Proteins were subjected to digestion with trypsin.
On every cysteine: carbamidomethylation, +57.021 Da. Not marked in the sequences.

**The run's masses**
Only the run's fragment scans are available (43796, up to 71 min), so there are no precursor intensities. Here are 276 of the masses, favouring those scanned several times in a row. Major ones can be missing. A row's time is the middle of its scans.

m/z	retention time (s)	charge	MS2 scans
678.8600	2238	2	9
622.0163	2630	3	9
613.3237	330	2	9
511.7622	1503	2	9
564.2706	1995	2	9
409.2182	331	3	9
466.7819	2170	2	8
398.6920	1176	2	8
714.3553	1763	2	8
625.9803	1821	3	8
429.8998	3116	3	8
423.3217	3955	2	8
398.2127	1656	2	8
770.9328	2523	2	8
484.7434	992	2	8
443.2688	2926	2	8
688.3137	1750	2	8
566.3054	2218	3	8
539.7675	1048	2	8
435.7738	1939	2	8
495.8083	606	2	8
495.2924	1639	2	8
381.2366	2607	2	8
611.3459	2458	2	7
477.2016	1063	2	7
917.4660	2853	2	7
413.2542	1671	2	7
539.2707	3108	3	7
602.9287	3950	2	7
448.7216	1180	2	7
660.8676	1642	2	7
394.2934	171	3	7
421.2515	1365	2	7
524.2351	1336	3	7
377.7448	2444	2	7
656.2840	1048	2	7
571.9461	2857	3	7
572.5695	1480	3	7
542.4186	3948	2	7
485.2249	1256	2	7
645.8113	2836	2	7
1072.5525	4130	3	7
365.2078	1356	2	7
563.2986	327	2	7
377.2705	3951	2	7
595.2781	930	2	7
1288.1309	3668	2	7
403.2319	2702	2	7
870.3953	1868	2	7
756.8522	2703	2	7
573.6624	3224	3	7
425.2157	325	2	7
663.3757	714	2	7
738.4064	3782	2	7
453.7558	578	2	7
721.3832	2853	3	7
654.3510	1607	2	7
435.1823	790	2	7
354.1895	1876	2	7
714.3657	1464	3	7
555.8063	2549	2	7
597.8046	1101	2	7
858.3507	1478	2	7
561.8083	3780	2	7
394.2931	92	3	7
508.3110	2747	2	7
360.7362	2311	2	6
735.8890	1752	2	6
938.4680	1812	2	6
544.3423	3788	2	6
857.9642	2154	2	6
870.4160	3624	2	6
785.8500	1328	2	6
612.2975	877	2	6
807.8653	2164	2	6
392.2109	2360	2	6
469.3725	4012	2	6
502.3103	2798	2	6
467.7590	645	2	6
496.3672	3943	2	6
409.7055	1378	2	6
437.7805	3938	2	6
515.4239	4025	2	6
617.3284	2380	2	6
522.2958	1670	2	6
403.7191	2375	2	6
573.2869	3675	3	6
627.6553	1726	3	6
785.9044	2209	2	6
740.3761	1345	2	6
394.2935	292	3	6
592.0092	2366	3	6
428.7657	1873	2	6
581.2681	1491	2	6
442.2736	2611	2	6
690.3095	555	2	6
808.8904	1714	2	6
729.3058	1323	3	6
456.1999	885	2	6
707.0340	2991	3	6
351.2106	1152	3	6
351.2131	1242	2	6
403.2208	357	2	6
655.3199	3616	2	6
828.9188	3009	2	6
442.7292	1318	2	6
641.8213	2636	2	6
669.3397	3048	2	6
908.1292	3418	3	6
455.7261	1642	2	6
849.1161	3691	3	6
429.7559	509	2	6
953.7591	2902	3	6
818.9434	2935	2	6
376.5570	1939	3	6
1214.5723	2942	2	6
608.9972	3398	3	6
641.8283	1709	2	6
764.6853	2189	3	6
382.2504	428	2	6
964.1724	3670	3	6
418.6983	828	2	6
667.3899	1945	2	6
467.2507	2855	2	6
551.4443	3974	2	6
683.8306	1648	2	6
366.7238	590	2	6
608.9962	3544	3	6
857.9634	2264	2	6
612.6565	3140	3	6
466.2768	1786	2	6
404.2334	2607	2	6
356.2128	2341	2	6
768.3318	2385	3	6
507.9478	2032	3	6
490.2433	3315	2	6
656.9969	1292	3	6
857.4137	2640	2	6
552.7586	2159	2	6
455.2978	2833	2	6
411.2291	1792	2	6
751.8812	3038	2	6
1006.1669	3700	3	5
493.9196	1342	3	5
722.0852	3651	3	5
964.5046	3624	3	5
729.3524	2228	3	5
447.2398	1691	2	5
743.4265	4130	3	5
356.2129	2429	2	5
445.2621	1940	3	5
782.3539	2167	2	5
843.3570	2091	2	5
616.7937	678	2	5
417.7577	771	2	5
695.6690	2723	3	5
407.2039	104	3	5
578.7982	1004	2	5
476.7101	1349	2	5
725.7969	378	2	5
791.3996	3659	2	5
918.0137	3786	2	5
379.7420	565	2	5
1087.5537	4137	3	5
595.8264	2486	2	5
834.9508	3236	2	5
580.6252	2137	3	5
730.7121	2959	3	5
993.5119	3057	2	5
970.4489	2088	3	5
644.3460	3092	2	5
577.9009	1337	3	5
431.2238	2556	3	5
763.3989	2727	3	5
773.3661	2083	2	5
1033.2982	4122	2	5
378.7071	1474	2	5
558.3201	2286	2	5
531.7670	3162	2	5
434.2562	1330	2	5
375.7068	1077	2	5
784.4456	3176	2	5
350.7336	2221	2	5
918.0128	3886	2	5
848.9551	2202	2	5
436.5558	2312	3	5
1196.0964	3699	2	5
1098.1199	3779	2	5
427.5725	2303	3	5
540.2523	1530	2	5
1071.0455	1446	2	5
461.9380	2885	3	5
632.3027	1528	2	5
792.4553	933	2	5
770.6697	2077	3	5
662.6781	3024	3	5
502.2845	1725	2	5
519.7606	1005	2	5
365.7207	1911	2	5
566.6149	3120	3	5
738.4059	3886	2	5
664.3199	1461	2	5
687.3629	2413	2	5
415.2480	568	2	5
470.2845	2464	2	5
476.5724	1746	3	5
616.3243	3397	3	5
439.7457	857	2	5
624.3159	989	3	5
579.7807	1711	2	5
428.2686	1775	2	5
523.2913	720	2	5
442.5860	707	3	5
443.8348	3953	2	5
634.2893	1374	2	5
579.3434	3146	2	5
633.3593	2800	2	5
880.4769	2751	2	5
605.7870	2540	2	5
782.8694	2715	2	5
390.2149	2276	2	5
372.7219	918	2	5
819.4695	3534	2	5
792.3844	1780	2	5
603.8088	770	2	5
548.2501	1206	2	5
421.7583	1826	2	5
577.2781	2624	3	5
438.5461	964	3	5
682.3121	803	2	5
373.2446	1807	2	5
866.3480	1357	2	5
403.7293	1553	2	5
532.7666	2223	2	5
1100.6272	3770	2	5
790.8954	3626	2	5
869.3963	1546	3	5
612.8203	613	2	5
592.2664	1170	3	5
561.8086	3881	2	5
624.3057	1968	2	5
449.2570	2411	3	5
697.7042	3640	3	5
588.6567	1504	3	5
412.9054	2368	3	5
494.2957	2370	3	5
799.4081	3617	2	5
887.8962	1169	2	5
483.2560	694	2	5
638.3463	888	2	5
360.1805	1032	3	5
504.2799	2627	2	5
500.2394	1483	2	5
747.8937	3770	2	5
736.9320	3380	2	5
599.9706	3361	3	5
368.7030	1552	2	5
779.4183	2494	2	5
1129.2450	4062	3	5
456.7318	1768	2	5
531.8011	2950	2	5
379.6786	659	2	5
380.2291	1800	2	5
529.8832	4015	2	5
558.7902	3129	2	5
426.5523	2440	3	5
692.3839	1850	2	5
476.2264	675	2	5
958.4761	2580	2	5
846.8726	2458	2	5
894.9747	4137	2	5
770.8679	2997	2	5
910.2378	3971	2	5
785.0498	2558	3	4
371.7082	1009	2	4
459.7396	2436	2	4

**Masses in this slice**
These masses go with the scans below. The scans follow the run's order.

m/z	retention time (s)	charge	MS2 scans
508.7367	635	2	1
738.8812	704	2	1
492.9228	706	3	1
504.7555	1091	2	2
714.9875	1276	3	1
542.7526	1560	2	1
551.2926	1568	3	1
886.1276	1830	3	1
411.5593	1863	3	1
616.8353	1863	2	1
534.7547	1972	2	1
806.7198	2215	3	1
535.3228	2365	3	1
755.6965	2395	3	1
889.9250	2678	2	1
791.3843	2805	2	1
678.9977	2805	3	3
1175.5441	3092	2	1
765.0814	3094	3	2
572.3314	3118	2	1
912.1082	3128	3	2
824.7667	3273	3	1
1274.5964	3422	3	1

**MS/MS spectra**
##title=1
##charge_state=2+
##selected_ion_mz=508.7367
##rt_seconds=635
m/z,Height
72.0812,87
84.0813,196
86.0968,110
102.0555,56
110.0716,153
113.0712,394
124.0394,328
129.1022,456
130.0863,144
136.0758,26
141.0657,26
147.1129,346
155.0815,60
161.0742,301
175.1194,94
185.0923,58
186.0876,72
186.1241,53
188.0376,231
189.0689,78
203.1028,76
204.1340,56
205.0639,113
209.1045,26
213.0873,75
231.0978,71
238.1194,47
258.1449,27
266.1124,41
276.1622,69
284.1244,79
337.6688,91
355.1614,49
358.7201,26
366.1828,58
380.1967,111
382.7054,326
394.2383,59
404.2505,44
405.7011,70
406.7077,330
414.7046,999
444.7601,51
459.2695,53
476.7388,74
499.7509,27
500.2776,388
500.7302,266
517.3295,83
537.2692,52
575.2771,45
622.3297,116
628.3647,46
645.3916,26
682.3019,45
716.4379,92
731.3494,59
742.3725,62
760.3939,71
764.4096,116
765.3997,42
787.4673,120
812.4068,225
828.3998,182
Candidates, best first:
- GMPGHM[Oxidation]GSVK: 99%
Annotation: y(8) 2+ = 414.7046, y(1)-H2O = 129.1022, y(1) = 147.1129, y(8)-CH4SO 2+ = 382.7054, a(2) = 161.0742, imm K-NH3 = 84.0813, y(8) = 828.3998, imm H = 110.0716, y(1)-NH3 = 130.0863, y(6) 2+ = 337.6688, imm V = 72.0812, b(2) = 189.0689, p-CH4SO 2+ = 476.7388, y(8)-H2O 2+ = 405.7011, y(7) = 731.3494, y(5) = 537.2692

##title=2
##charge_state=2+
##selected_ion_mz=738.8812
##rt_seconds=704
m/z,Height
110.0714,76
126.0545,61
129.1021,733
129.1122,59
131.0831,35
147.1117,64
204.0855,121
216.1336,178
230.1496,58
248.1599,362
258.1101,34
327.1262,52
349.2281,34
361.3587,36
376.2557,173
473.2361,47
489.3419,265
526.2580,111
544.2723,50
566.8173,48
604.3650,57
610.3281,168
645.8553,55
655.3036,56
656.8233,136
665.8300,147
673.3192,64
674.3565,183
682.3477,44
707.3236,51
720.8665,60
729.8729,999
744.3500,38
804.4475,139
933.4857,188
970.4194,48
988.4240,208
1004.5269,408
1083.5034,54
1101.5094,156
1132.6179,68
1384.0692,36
Candidates, best first:
- EGASKAEAEDIKTK: 99%
Annotation: p-H2O 2+ = 729.8729, y(1)-H2O = 129.1021, y(9) = 1004.5269, y(2) = 248.1599, y(4) = 489.3419, b(10) = 988.4240, y(8) = 933.4857, y(13) 2+ = 674.3565, int SK = 216.1336, y(3) = 376.2557, y(11) 2+ = 610.3281, b(11) = 1101.5094, b(13) 2+ = 665.8300, y(7) = 804.4475, b(13)-H2O 2+ = 656.8233, b(6)-H2O = 526.2580, y(10) = 1132.6179, y(1) = 147.1117, b(7) = 673.3192, y(2)-H2O = 230.1496, y(5) = 604.3650, b(7)-H2O = 655.3036, y(12) 2+ = 645.8553, b(11)-H2O = 1083.5034, b(4)-H2O = 327.1262, b(6) = 544.2723, y(10) 2+ = 566.8173, b(10)-H2O = 970.4194, b(5) = 473.2361, b(8) = 744.3500, b(3) = 258.1101

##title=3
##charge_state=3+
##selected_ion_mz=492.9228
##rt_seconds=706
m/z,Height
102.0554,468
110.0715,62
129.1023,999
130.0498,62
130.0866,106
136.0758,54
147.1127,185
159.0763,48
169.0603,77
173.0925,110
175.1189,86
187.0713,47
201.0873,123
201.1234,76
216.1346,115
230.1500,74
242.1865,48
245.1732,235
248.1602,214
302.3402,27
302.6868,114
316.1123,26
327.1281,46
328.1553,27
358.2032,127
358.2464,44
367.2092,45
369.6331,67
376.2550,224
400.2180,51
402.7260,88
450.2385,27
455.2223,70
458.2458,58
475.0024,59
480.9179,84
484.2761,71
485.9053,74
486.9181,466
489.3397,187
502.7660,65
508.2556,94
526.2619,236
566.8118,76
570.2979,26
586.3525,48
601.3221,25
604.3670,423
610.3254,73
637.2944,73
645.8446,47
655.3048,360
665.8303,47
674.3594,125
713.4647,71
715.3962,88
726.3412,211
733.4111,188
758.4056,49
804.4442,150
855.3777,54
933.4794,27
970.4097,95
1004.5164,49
Same neutral mass as scan 2, at another charge and at about the same time. The peaks in common include that scan's y(5), y(7), y(8), y(9), y(10) 2+, y(11) 2+, y(12) 2+ and y(13) 2+.
Candidates, best first:
- EGASKAEAEDIKTK: 99%
Annotation: y(1)-H2O = 129.1023, a(1) = 102.0554, p-H2O 3+ = 486.9181, y(5) = 604.3670, b(7)-H2O = 655.3048, b(6)-H2O = 526.2619, y(4) 2+ = 245.1732, y(3) = 376.2550, y(2) = 248.1602, b(8)-H2O = 726.3412, y(6) = 733.4111, y(4) = 489.3397, y(1) = 147.1127, y(7) = 804.4442, y(6)-H2O 2+ = 358.2032, y(13) 2+ = 674.3594, int AE = 201.0873, int SK = 216.1346, y(5) 2+ = 302.6868, int AE-CO = 173.0925, y(1)-NH3 = 130.0866, b(10)-H2O = 970.4097, y(7) 2+ = 402.7260, y(6)-H2O = 715.3962, b(2)-H2O = 169.0603, y(10) 2+ = 566.8118, y(2)-H2O = 230.1500, y(11) 2+ = 610.3254, b(5)-H2O = 455.2223, y(9) 2+ = 502.7660, y(8)-H2O 2+ = 458.2458, b(9)-H2O = 855.3777, int KAEA = 400.2180, y(9) = 1004.5164, int IK = 242.1865, y(5)-H2O = 586.3525, a(2) = 159.0763, b(2) = 187.0713, b(13) 2+ = 665.8303, y(12) 2+ = 645.8446, b(4)-H2O = 327.1281, y(6) 2+ = 367.2092, y(3)-H2O = 358.2464, b(7)-H2O 2+ = 328.1553, y(8) = 933.4794, int AED = 316.1123, y(11)-H2O 2+ = 601.3221

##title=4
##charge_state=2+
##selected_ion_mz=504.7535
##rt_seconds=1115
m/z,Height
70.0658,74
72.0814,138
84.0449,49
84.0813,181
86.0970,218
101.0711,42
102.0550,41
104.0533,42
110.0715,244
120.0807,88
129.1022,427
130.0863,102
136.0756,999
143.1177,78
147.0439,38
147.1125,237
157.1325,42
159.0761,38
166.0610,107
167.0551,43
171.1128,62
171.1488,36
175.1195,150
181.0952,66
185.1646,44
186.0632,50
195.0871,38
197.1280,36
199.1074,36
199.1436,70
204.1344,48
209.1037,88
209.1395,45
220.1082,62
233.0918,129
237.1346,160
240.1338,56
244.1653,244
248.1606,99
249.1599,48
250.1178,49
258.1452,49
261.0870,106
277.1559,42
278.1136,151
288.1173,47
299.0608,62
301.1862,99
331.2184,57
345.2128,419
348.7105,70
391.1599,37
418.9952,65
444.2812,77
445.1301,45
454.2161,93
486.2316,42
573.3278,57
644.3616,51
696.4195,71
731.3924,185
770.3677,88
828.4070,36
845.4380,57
Candidates, best first:
- YNSAEVPTK: 99%
Annotation: imm Y = 136.0756, y(1)-H2O = 129.1022, y(3) = 345.2128, y(1) = 147.1125, y(7) = 731.3924, imm K-NH3 = 84.0813, b(2) = 278.1136, imm V = 72.0814, b(2)-NH3 = 261.0870, y(1)-NH3 = 130.0863, y(2) = 248.1606, y(4) = 444.2812, imm P = 70.0658, int PT-H2O = 181.0952, int PT-CO = 171.1128, y(8) = 845.4380, y(5) = 573.3278, y(6) = 644.3616, imm E-H2O = 84.0449, a(2) = 250.1178, int SAE = 288.1173, imm E = 102.0550, int SA = 159.0761, y(8)-NH3 = 828.4070, int PT = 199.1074, int VP = 197.1280

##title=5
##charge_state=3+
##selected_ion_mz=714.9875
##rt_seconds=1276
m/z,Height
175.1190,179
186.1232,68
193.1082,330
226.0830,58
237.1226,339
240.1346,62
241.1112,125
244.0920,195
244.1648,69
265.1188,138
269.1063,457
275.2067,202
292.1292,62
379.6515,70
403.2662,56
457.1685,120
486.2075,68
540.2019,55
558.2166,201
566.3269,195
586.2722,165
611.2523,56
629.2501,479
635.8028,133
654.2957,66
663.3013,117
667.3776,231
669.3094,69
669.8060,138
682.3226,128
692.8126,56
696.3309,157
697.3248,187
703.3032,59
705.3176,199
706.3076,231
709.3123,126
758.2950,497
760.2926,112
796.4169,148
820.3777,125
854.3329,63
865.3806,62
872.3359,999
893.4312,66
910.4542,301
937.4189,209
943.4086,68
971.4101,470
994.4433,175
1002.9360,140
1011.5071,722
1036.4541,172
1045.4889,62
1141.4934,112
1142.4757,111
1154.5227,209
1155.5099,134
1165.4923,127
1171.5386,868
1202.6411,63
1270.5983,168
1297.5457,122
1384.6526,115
Candidates, best first: no confident match

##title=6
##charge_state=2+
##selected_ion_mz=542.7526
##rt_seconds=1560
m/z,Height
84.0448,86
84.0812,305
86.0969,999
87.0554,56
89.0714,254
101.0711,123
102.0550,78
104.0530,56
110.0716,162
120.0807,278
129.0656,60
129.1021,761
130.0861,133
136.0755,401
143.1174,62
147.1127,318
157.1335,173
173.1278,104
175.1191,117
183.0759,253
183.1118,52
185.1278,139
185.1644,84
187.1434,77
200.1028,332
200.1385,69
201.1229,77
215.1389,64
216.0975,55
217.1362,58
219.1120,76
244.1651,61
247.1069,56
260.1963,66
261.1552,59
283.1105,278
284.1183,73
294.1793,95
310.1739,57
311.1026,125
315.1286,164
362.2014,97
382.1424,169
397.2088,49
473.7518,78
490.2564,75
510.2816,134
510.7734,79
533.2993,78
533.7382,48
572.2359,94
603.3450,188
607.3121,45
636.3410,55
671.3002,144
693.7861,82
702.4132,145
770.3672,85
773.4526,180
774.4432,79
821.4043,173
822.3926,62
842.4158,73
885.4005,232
Candidates, best first:
- AQDVVDM[Oxidation]YK: 99%
Annotation: y(1)-H2O = 129.1021, imm Y = 136.0755, b(2) = 200.1028, y(1) = 147.1127, imm K-NH3 = 84.0812, b(2)-NH3 = 183.0759, y(7) = 885.4005, y(7)-CH4SO = 821.4043, b(3) = 315.1286, y(5) = 671.3002, y(1)-NH3 = 130.0861, imm Q = 101.0711, y(4) = 572.2359, imm Q-NH3 = 84.0448, y(6) = 770.3672, y(2) = 310.1739, imm M = 104.0530, p-H2O 2+ = 533.7382

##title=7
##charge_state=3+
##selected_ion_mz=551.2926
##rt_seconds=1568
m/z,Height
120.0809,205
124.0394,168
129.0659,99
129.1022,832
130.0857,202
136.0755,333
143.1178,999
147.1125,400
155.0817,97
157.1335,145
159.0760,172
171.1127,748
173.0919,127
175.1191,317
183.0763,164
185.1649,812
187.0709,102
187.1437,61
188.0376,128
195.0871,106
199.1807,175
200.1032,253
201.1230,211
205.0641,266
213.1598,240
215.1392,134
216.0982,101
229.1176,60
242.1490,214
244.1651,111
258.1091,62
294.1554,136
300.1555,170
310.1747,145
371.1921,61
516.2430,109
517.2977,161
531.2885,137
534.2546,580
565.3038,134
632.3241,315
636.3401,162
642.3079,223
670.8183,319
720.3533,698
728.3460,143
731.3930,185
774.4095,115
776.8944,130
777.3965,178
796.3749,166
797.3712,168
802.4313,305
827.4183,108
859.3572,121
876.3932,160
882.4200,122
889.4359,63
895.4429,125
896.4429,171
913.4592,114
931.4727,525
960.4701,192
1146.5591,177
Candidates, best first:
- VIVGHWADKDVQER: 99%
Annotation: a(2) = 185.1649, y(12) 2+ = 720.3533, y(11) 2+ = 670.8183, y(1) = 175.1191, b(2) = 213.1598, y(10) 2+ = 642.3079, y(8) = 960.4701, y(13) 2+ iso1 = 777.3965, y(9) = 1146.5591, y(4) = 531.2885, int VGH = 294.1554, y(13) 2+ = 776.8944, y(6) = 774.4095, y(7) = 889.4359

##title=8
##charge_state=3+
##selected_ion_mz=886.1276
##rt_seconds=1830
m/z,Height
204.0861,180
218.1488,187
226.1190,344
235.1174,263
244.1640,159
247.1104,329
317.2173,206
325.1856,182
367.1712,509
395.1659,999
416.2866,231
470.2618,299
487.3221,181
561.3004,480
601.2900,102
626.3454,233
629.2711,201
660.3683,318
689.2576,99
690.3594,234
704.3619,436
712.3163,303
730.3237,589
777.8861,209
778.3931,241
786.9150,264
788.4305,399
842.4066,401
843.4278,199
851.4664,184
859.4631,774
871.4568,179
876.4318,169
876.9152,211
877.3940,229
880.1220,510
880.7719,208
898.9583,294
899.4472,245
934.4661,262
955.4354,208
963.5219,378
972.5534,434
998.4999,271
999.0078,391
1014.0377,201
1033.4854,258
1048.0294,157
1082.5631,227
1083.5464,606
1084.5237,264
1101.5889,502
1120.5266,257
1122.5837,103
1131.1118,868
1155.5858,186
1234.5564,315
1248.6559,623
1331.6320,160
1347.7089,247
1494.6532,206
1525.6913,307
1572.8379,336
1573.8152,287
Candidates, best first:
- GAEHPHTPQKPQVFEIAQVSQQAK isolated at M+1: 99%
Annotation: b(4) = 395.1659, y(20) 2+ = 1131.1118, y(8) = 859.4631, y(11) = 1248.6559, b(10) = 1083.5464, b(7) = 730.3237, p-NH3 3+ = 880.1220, a(4) = 367.1712, y(10) = 1101.5889, y(5) = 561.3004, b(13) 2+ = 704.3619, y(9) = 972.5534, b(15) 2+ = 842.4066, y(7) = 788.4305, b(18) 2+ iso1 = 999.0078, y(17) 2+ = 963.5219, int PQ = 226.1190, y(14) = 1572.8379, y(6) = 660.3683, b(7)-H2O = 712.3163, b(16) 2+ = 898.9583, b(18) 2+ = 998.4999, y(14) 2+ = 786.9150, int HP = 235.1174, b(17) 2+ = 934.4661, y(12) = 1347.7089, b(14) 2+ iso1 = 778.3931, y(19) 2+ = 1082.5631, b(14) 2+ = 777.8861, b(9) = 955.4354, y(18) 2+ = 1014.0377, b(6) = 629.2711, y(2) = 218.1488, b(21) 2+ = 1155.5858, int PQV = 325.1856, b(19) 2+ = 1048.0294, y(20)-NH3 2+ = 1122.5837

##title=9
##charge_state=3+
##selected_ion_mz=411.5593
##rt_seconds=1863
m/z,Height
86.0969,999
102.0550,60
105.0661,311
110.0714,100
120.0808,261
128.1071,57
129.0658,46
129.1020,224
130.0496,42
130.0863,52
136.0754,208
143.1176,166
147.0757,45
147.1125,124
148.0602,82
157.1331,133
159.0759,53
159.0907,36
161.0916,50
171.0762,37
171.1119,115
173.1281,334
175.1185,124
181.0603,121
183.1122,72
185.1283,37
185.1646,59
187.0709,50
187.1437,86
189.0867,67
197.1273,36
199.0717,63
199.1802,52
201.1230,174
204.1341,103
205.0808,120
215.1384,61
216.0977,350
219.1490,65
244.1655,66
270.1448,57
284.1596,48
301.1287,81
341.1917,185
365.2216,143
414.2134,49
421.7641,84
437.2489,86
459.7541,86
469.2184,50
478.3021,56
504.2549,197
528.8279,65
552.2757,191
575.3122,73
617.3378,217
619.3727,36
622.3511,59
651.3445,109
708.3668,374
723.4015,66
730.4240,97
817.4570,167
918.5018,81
Candidates, best first:
- SQVTSLLYHGK: 99%
Annotation: imm L/I = 86.0969, b(2) = 216.0977, y(1)-H2O = 129.1020, y(5) = 617.3378, imm Y = 136.0754, y(4) = 504.2549, y(3) = 341.1917, y(7) = 817.4570, y(1) = 147.1125, y(2) = 204.1341, imm H = 110.0714, y(6) = 730.4240, y(8) 2+ = 459.7541, y(8) = 918.5018, b(2)-NH3 = 199.0717, y(1)-NH3 = 130.0863, int LYH = 414.2134

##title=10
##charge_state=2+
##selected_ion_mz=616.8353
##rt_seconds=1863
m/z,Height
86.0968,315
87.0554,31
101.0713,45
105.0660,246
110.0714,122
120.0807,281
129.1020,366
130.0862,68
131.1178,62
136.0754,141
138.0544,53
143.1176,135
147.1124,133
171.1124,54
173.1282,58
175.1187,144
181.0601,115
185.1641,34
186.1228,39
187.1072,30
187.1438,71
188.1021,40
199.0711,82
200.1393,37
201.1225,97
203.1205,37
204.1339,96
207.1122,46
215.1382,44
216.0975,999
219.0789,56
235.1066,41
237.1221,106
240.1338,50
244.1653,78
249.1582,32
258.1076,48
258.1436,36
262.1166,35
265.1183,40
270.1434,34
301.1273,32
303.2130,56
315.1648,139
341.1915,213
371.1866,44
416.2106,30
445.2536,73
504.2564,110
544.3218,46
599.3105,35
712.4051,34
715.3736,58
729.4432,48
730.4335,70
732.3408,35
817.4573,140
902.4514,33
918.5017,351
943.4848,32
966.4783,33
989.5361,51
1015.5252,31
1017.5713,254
Same neutral mass as scan 9, at another charge and at about the same time. Shared peaks include that scan's b(2), y(1), y(2), y(3), y(4), y(7) and y(8).
Candidates, best first:
- SQVTSLLYHGK: 99%
Annotation: b(2) = 216.0975, y(1)-H2O = 129.1020, y(8) = 918.5017, imm L/I = 86.0968, y(9) = 1017.5713, y(3) = 341.1915, imm Y = 136.0754, y(7) = 817.4573, b(3) = 315.1648, y(1) = 147.1124, imm H = 110.0714, y(4) = 504.2564, int VT = 201.1225, y(2) = 204.1339, b(2)-NH3 = 199.0711, y(1)-NH3 = 130.0862, int VT-CO = 173.1282, imm Q = 101.0713, a(2) = 188.1021, y(2)-H2O = 186.1228, int YH = 301.1273, b(4) = 416.2106, y(2)-NH3 = 187.1072

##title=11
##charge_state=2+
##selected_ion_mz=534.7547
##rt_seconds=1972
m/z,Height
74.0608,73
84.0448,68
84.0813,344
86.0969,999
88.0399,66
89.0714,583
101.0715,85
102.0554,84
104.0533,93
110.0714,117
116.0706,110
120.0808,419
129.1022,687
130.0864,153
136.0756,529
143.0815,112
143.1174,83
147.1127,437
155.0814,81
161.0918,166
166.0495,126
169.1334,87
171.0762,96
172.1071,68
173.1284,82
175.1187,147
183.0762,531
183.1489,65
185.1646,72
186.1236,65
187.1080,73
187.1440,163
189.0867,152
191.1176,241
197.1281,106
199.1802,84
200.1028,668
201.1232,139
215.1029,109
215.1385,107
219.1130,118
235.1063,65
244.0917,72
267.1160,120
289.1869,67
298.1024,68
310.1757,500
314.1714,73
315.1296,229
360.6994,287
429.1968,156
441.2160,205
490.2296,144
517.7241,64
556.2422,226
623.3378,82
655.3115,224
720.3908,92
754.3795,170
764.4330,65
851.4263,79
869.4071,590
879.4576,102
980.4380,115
Compared with scan 6, this peptide measures about 16.00 Da lighter. Shared peaks include that scan's b(2), b(3), y(1) and y(2). Moved by the same mass: scan 6's y(4) to 556.2422, y(5) to 655.3115, y(6) to 754.3795, y(7) to 869.4071.
Candidates, best first:
- AQDVVDMYK: 99%
Annotation: y(1)-H2O = 129.1022, b(2) = 200.1028, y(7) = 869.4071, b(2)-NH3 = 183.0762, imm Y = 136.0756, y(2) = 310.1757, y(1) = 147.1127, imm K-NH3 = 84.0813, b(3) = 315.1296, y(4) = 556.2422, y(5) = 655.3115, y(3) = 441.2160, y(6) = 754.3795, int DVVD = 429.1968, y(1)-NH3 = 130.0864, y(8)-H2O 2+ = 490.2296, y(8)-NH3 = 980.4380, imm M = 104.0533, imm Q = 101.0715, int DVV = 314.1714, imm Q-NH3 = 84.0448, b(3)-NH3 = 298.1024, a(2) = 172.1071, imm D = 88.0399

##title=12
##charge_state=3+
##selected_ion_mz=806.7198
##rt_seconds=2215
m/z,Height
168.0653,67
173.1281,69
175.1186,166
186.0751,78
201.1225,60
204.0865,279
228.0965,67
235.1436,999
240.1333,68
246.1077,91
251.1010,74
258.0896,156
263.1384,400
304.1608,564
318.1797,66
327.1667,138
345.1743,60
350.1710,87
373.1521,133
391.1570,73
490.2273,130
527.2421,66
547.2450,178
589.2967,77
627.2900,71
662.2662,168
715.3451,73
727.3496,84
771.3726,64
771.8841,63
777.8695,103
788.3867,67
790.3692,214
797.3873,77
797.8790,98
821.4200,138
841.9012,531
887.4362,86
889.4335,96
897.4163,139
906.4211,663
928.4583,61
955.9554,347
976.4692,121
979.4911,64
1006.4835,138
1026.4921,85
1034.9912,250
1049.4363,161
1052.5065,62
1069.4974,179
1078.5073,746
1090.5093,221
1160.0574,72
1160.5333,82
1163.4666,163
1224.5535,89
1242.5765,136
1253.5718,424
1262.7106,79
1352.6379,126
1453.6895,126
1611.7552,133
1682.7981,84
Candidates, best first: none found

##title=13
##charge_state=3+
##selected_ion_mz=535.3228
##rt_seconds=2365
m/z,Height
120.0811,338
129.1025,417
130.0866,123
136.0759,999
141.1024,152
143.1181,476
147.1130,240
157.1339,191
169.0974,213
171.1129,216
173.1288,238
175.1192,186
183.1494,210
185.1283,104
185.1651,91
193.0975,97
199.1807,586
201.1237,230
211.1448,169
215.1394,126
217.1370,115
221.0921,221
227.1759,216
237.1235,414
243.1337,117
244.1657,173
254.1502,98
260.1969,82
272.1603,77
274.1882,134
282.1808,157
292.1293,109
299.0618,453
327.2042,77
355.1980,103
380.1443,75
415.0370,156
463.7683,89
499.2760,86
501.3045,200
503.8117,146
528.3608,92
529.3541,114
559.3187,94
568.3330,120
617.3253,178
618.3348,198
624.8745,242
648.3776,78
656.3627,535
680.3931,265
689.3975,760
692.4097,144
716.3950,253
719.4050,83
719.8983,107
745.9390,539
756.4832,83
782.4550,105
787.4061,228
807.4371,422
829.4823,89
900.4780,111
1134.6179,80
Candidates, best first: unknown

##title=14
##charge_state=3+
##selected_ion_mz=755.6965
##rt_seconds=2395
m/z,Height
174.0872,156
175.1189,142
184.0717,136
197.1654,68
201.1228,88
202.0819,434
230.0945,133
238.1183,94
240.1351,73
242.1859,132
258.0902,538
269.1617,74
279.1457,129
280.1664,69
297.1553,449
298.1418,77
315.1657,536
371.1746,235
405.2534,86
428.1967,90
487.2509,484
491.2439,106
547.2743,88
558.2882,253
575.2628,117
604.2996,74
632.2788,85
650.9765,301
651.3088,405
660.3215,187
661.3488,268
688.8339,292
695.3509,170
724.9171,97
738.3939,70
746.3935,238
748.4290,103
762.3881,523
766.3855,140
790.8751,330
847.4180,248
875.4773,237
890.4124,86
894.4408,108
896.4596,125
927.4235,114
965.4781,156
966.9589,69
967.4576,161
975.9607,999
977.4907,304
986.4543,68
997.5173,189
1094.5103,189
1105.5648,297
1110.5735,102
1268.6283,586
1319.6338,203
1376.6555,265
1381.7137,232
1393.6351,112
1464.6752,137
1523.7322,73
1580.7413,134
Candidates, best first:
- NSIPCIGFGPGAEAQAHAPNEK: 99%
Annotation: y(19) 2+ = 975.9607, int PC = 258.0902, b(3) = 315.1657, y(4) = 487.2509, b(3)-H2O = 297.1553, b(2) = 202.0819, y(13)-H2O 2+ = 651.3088, y(16) 2+ = 790.8751, y(19) 3+ = 650.9765, y(14) 2+ = 688.8339, y(14) = 1376.6555, y(5) = 558.2882, y(17) 2+ = 847.4180, int IPC = 371.1746, y(13) = 1319.6338, y(13) 2+ = 660.3215, y(6) = 695.3509, y(9) = 965.4781, a(2) = 174.0872, y(7) = 766.3855, b(2)-H2O = 184.0717, y(16) = 1580.7413, int PC-CO = 230.0945, int PCIGF = 575.2628, y(18) 2+ = 927.4235, y(8) = 894.4408, int PCIG = 428.1967, int SI = 201.1228, b(3)-NH3 = 298.1418, y(15) = 1523.7322, y(19)-H2O 2+ = 966.9589, b(20)-H2O 2+ = 986.4543
Further peaks fit a co-eluting peptide: KLYETLTGIQMGR (2+), giving y(1) = 175.1189, b(2) = 242.1859, y(6) = 661.3488, b(6) = 748.4290, y(7) = 762.3881, y(8) = 875.4773, y(10) = 1105.5648, y(11) = 1268.6283, y(12) = 1381.7137

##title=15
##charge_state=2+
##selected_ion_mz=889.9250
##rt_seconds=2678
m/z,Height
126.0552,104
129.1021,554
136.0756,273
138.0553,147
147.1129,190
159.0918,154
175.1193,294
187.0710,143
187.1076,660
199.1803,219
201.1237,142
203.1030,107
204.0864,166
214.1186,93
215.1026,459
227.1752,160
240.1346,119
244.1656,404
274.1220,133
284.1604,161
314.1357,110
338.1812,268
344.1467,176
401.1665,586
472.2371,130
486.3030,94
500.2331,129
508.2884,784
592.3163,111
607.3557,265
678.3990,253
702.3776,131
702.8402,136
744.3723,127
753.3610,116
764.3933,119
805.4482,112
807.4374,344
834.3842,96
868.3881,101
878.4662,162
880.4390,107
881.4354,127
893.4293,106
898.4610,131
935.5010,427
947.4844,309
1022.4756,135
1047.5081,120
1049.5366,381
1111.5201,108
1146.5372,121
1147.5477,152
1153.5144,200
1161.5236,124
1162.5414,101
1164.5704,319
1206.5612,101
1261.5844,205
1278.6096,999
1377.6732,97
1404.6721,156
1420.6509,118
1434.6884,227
Candidates, best first:
- DVEGVNDNGAEAVGLYR isolated at M+1: 99%
Annotation: y(12) = 1278.6096, y(4) = 508.2884, a(2) = 187.1076, b(4) = 401.1665, b(2) = 215.1026, y(9) = 935.5010, y(10) = 1049.5366, y(7) = 807.4374, y(11) = 1164.5704, y(1) = 175.1193, imm Y = 136.0756, y(2) = 338.1812, y(5) = 607.3557, y(6) = 678.3990, y(14) = 1434.6884, y(12)-NH3 = 1261.5844, b(3) = 344.1467, y(8) = 878.4662, y(11)-NH3 = 1147.5477, int EG = 187.0710, a(5) = 472.2371, b(5) = 500.2331, y(13) = 1377.6732, int VN = 214.1186

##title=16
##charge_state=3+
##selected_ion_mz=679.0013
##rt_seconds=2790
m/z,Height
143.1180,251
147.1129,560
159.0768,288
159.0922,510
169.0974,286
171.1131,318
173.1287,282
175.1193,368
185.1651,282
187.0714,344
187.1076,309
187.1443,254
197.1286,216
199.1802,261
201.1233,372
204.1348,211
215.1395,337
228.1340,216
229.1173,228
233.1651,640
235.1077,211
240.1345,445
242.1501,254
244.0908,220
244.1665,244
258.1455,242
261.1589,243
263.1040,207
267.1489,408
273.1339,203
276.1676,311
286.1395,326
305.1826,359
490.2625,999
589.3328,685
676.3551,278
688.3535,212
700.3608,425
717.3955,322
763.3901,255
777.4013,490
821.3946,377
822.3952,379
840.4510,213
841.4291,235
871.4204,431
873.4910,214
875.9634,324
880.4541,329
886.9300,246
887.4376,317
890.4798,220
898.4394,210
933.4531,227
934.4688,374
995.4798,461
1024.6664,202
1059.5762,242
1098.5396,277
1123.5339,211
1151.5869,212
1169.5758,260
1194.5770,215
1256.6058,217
Candidates, best first:
- AAVENGWLAQDYQVGQTGK: 99%
Annotation: y(5) = 490.2625, y(6) = 589.3328, y(1) = 147.1129, imm W = 159.0922, y(9) = 995.4798, y(7)-NH3 = 700.3608, y(3) = 305.1826, y(8) = 880.4541, y(7) = 717.3955, y(2)-NH3 = 187.1076, b(3) = 242.1501, b(8) = 841.4291, y(11) = 1194.5770, y(10) = 1123.5339, y(2) = 204.1348

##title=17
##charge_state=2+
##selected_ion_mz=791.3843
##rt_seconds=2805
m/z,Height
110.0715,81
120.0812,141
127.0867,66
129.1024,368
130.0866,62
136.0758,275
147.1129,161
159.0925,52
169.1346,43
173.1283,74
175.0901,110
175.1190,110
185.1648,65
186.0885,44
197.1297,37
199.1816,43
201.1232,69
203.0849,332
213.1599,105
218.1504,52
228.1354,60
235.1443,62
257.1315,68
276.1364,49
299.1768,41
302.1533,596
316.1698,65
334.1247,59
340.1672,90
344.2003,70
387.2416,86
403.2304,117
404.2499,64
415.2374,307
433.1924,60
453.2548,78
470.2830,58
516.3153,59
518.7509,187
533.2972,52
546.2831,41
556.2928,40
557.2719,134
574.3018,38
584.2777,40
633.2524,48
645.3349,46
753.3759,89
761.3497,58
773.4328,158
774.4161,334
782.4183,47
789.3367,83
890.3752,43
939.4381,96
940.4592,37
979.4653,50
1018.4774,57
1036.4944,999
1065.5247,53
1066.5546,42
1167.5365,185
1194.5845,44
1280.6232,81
Candidates, best first:
- AMVLMPGEGYEGVTK: 99%
Annotation: y(10) = 1036.4944, b(3) = 302.1533, y(1)-H2O = 129.1024, b(2) = 203.0849, b(4) = 415.2374, imm Y = 136.0758, y(10) 2+ = 518.7509, y(11) = 1167.5365, y(1) = 147.1129, a(2) = 175.0901, int VL = 213.1599, y(9) = 939.4381, y(7) = 753.3759, a(4) = 387.2416, y(12) = 1280.6232, int VT-CO = 173.1283, int MVL = 344.2003, int VT = 201.1232, int VL-CO = 185.1648, y(4) = 404.2499, y(1)-NH3 = 130.0866, y(10)-H2O = 1018.4774, y(5) = 533.2972, int PGEGYE = 633.2524, b(5) = 546.2831

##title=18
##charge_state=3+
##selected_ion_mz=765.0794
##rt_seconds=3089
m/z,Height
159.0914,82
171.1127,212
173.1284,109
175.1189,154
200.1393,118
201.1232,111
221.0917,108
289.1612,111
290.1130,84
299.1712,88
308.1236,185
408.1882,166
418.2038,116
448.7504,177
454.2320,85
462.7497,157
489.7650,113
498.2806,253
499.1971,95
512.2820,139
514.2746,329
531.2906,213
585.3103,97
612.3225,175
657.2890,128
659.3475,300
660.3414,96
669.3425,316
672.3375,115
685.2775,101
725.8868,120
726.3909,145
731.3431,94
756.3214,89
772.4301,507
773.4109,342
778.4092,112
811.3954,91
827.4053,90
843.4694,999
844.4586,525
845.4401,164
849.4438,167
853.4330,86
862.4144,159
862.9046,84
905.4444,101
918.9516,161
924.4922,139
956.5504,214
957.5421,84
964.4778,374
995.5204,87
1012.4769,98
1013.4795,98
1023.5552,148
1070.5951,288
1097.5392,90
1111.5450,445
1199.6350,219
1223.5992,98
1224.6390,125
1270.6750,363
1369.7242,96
Candidates, best first:
- RPDKDAQLVAENIALQLENR: 99%
Annotation: y(7) = 843.4694, y(6) = 772.4301, y(11) = 1270.6750, b(12) 2+ = 669.3425, y(5) = 659.3475, y(9) = 1070.5951, y(10) = 1199.6350, y(8) = 956.5504, y(4) = 531.2906, int VA = 171.1127, b(11) 2+ = 612.3225, b(8) 2+ = 462.7497, y(1) = 175.1189, b(9) = 1023.5552, b(13) 2+ iso1 = 726.3909, b(8) = 924.4922, b(9) 2+ = 512.2820, b(13) 2+ = 725.8868, y(3) = 418.2038, y(2) = 289.1612, b(12)-H2O 2+ = 660.3414, int NIA = 299.1712, b(8)-NH3 2+ = 454.2320

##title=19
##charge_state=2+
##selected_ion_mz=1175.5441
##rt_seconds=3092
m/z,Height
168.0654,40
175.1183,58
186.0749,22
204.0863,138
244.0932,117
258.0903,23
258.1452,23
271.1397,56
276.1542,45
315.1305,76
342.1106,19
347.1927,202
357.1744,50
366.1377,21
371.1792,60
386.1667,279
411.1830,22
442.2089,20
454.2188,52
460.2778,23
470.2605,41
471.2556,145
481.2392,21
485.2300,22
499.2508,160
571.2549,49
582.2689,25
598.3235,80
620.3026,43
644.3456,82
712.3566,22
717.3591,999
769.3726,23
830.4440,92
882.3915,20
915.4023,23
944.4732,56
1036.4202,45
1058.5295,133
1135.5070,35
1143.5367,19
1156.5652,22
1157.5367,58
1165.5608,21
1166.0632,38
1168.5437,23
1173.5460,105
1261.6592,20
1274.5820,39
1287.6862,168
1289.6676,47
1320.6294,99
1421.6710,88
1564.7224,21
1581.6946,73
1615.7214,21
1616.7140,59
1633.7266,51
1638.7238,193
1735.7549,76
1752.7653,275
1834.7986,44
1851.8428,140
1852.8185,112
Candidates, best first:
- AAQDIVNGCTFDNNLPCIAEK: 99%
Annotation: y(6) = 717.3591, b(4) = 386.1667, y(15) = 1752.7653, y(3) = 347.1927, y(14) = 1638.7238, b(5) = 499.2508, a(5) = 471.2556, y(16) = 1851.8428, y(9) = 1058.5295, int QD = 244.0932, y(10) = 1173.5460, y(11) = 1320.6294, y(7) = 830.4440, y(12) = 1421.6710, b(6) = 598.3235, y(15)-NH3 = 1735.7549, int AQD = 315.1305, y(13) = 1581.6946, b(15)-NH3 = 1616.7140, y(8) = 944.4732, b(3) = 271.1397, b(15) = 1633.7266, int QDI = 357.1744, int PCIAE = 571.2549, y(2) = 276.1542, y(16)-NH3 = 1834.7986, y(5) = 620.3026, int PC = 258.0903, y(2)-H2O = 258.1452, b(8) = 769.3726, y(4) = 460.2778, b(7) = 712.3566, b(15)-H2O = 1615.7214, b(5)-H2O = 481.2392, int PCIA = 442.2089

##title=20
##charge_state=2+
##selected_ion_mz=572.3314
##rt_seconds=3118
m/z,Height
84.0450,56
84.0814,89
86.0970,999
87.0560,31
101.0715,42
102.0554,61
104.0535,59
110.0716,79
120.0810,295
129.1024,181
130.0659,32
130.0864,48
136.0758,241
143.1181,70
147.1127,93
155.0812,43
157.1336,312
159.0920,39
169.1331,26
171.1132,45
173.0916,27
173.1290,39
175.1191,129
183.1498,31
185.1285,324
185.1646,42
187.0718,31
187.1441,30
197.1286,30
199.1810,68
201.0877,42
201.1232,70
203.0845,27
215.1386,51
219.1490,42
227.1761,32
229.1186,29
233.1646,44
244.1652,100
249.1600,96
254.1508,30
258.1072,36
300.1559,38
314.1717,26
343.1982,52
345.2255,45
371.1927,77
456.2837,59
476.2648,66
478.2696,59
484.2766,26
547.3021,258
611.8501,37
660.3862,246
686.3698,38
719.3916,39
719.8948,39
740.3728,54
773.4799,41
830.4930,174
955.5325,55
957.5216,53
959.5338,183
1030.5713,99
Candidates, best first:
- IAEGLIAMAVR: 99%
Annotation: imm L/I = 86.0970, b(2) = 185.1285, a(2) = 157.1336, y(5) = 547.3021, y(6) = 660.3862, y(9) = 959.5338, y(8) = 830.4930, y(1) = 175.1191, y(10) = 1030.5713, b(4) = 371.1927, int GL-CO = 143.1181, int LI-CO = 199.1810, y(4) = 476.2648, imm E = 102.0554, imm M = 104.0535, a(5) = 456.2837, imm E-H2O = 84.0450, a(4) = 343.1982, int GL = 171.1132, y(3) = 345.2255, int AE = 201.0877, int EGL = 300.1559, int AEG = 258.1072, int LI = 227.1761, int EG = 187.0718, int AE-CO = 173.0916, int AM = 203.0845, b(5) = 484.2766, b(3) = 314.1717

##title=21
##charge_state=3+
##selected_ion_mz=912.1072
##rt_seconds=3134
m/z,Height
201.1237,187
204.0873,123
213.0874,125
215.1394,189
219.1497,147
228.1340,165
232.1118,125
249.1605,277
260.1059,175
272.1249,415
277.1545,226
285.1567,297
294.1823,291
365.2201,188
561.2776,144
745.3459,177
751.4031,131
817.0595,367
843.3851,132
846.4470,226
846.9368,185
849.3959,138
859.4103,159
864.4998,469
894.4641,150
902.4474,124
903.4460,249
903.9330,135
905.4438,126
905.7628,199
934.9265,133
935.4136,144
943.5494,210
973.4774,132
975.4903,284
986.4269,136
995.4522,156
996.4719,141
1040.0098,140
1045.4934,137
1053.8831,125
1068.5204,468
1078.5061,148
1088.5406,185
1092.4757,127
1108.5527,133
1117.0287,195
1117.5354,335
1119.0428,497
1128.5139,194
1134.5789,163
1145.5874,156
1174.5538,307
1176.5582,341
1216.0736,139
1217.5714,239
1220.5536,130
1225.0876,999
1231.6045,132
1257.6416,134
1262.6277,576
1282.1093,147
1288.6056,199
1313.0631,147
Candidates, best first:
- GINPDTGEEETRPASDEAPFAALAFK isolated at M+1: 90%
Annotation: y(23) 2+ = 1225.0876, y(21) 2+ = 1119.0428, y(8) = 864.4998, y(20) 2+ = 1068.5204, y(23) 3+ = 817.0595, y(22) 2+ = 1176.5582, b(3) = 285.1567, y(2) = 294.1823, y(18) 2+ = 975.4903, y(2)-NH3 = 277.1545, y(16) 2+ = 846.4470, p-H2O 3+ = 905.7628, b(22) 2+ = 1128.5139, y(3) = 365.2201, y(24) 2+ = 1282.1093, b(18) 2+ = 935.4136, y(19) 2+ = 1040.0098, y(23)-H2O 2+ = 1216.0736, y(17)-NH3 2+ = 902.4474

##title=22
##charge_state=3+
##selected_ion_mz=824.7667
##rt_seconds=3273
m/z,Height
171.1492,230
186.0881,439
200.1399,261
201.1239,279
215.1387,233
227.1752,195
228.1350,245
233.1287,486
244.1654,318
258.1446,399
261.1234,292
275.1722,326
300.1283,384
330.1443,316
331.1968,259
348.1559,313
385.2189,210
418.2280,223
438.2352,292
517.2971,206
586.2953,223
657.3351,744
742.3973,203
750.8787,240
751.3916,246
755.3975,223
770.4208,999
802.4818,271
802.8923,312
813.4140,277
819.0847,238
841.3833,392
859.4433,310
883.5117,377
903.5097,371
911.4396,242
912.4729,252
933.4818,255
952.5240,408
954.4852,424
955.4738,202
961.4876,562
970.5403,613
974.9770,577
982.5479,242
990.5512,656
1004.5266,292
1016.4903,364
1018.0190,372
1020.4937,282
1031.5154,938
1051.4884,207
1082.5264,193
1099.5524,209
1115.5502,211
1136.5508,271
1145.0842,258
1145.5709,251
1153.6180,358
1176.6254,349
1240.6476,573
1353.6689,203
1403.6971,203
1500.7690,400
Candidates, best first:
- YRTDTGFLQTLGHNLFGIYQK: 90%
Annotation: b(17) 2+ = 961.4876, b(8) = 954.4852, y(13)-H2O = 1500.7690, y(2)-NH3 = 258.1446, b(7) = 841.3833, b(18) 2+ = 1018.0190, y(10) = 1176.6254, y(2) = 275.1722, b(14) 2+ = 802.8923, b(15) 2+ = 859.4433, y(3) = 438.2352, y(13)-NH3 2+ = 751.3916, y(8) = 982.5479, p-NH3 3+ = 819.0847, y(6) = 755.3975, b(19) 2+ = 1099.5524, b(12) = 1353.6689, b(9) = 1082.5264

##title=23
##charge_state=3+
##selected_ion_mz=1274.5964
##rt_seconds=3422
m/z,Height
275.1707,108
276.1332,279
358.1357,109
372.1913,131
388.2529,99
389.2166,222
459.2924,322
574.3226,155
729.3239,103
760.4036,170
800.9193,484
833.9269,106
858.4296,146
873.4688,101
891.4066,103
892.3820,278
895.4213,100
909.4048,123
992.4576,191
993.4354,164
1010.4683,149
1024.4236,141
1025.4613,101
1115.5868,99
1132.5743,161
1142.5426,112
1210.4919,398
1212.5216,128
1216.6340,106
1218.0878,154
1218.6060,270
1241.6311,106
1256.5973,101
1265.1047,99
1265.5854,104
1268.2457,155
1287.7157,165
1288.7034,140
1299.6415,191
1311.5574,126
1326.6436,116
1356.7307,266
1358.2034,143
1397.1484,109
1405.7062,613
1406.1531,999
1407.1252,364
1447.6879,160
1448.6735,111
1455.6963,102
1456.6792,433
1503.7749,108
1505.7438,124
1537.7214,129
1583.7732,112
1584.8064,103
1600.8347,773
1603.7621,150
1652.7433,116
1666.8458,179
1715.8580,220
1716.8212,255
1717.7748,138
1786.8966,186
Candidates, best first:
- QFIQDNYTPYDGDESFLADPTDATNKLWDALQK isolated at M+2: 99%
Annotation: y(14) = 1600.8347, y(14) 2+ = 800.9193, y(4) = 459.2924, b(2) = 276.1332, b(7)-NH3 = 892.3820, b(3) = 389.2166, y(15) = 1715.8580, b(8)-H2O = 992.4576, y(16) = 1786.8966, y(6) = 760.4036, y(11) = 1287.7157, b(8)-NH3 = 993.4354, y(26)-NH3 2+ = 1447.6879, y(5) = 574.3226, p-NH3 3+ = 1268.2457, y(22) 2+ = 1218.0878, b(8) = 1010.4683, y(15) 2+ = 858.4296, b(3)-NH3 = 372.1913, y(27) 2+ = 1537.7214, b(7) = 909.4048, y(25)-NH3 2+ = 1397.1484, int QDN = 358.1357, y(13) = 1503.7749, y(2) = 275.1707, b(7)-H2O = 891.4066, b(6)-NH3 = 729.3239, y(7) = 873.4688, y(3) = 388.2529

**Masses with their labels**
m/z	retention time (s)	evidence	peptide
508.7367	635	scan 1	GMPGHM[Oxidation]GSVK
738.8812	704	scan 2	EGASKAEAEDIKTK
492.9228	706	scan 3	EGASKAEAEDIKTK
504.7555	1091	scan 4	YNSAEVPTK
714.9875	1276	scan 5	unknown
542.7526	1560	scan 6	AQDVVDM[Oxidation]YK
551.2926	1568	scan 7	VIVGHWADKDVQER
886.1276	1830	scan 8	GAEHPHTPQKPQVFEIAQVSQQAK isolated at M+1
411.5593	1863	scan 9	SQVTSLLYHGK
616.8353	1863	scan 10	SQVTSLLYHGK
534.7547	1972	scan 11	AQDVVDMYK
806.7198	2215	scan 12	unknown
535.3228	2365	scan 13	unknown
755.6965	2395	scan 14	NSIPCIGFGPGAEAQAHAPNEK
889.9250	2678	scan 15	DVEGVNDNGAEAVGLYR isolated at M+1
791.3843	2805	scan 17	AMVLMPGEGYEGVTK
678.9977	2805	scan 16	AAVENGWLAQDYQVGQTGK
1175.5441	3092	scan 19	AAQDIVNGCTFDNNLPCIAEK
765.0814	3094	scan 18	RPDKDAQLVAENIALQLENR
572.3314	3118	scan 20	IAEGLIAMAVR
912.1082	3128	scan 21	GINPDTGEEETRPASDEAPFAALAFK isolated at M+1
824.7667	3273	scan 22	YRTDTGFLQTLGHNLFGIYQK
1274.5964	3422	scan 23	QFIQDNYTPYDGDESFLADPTDATNKLWDALQK isolated at M+2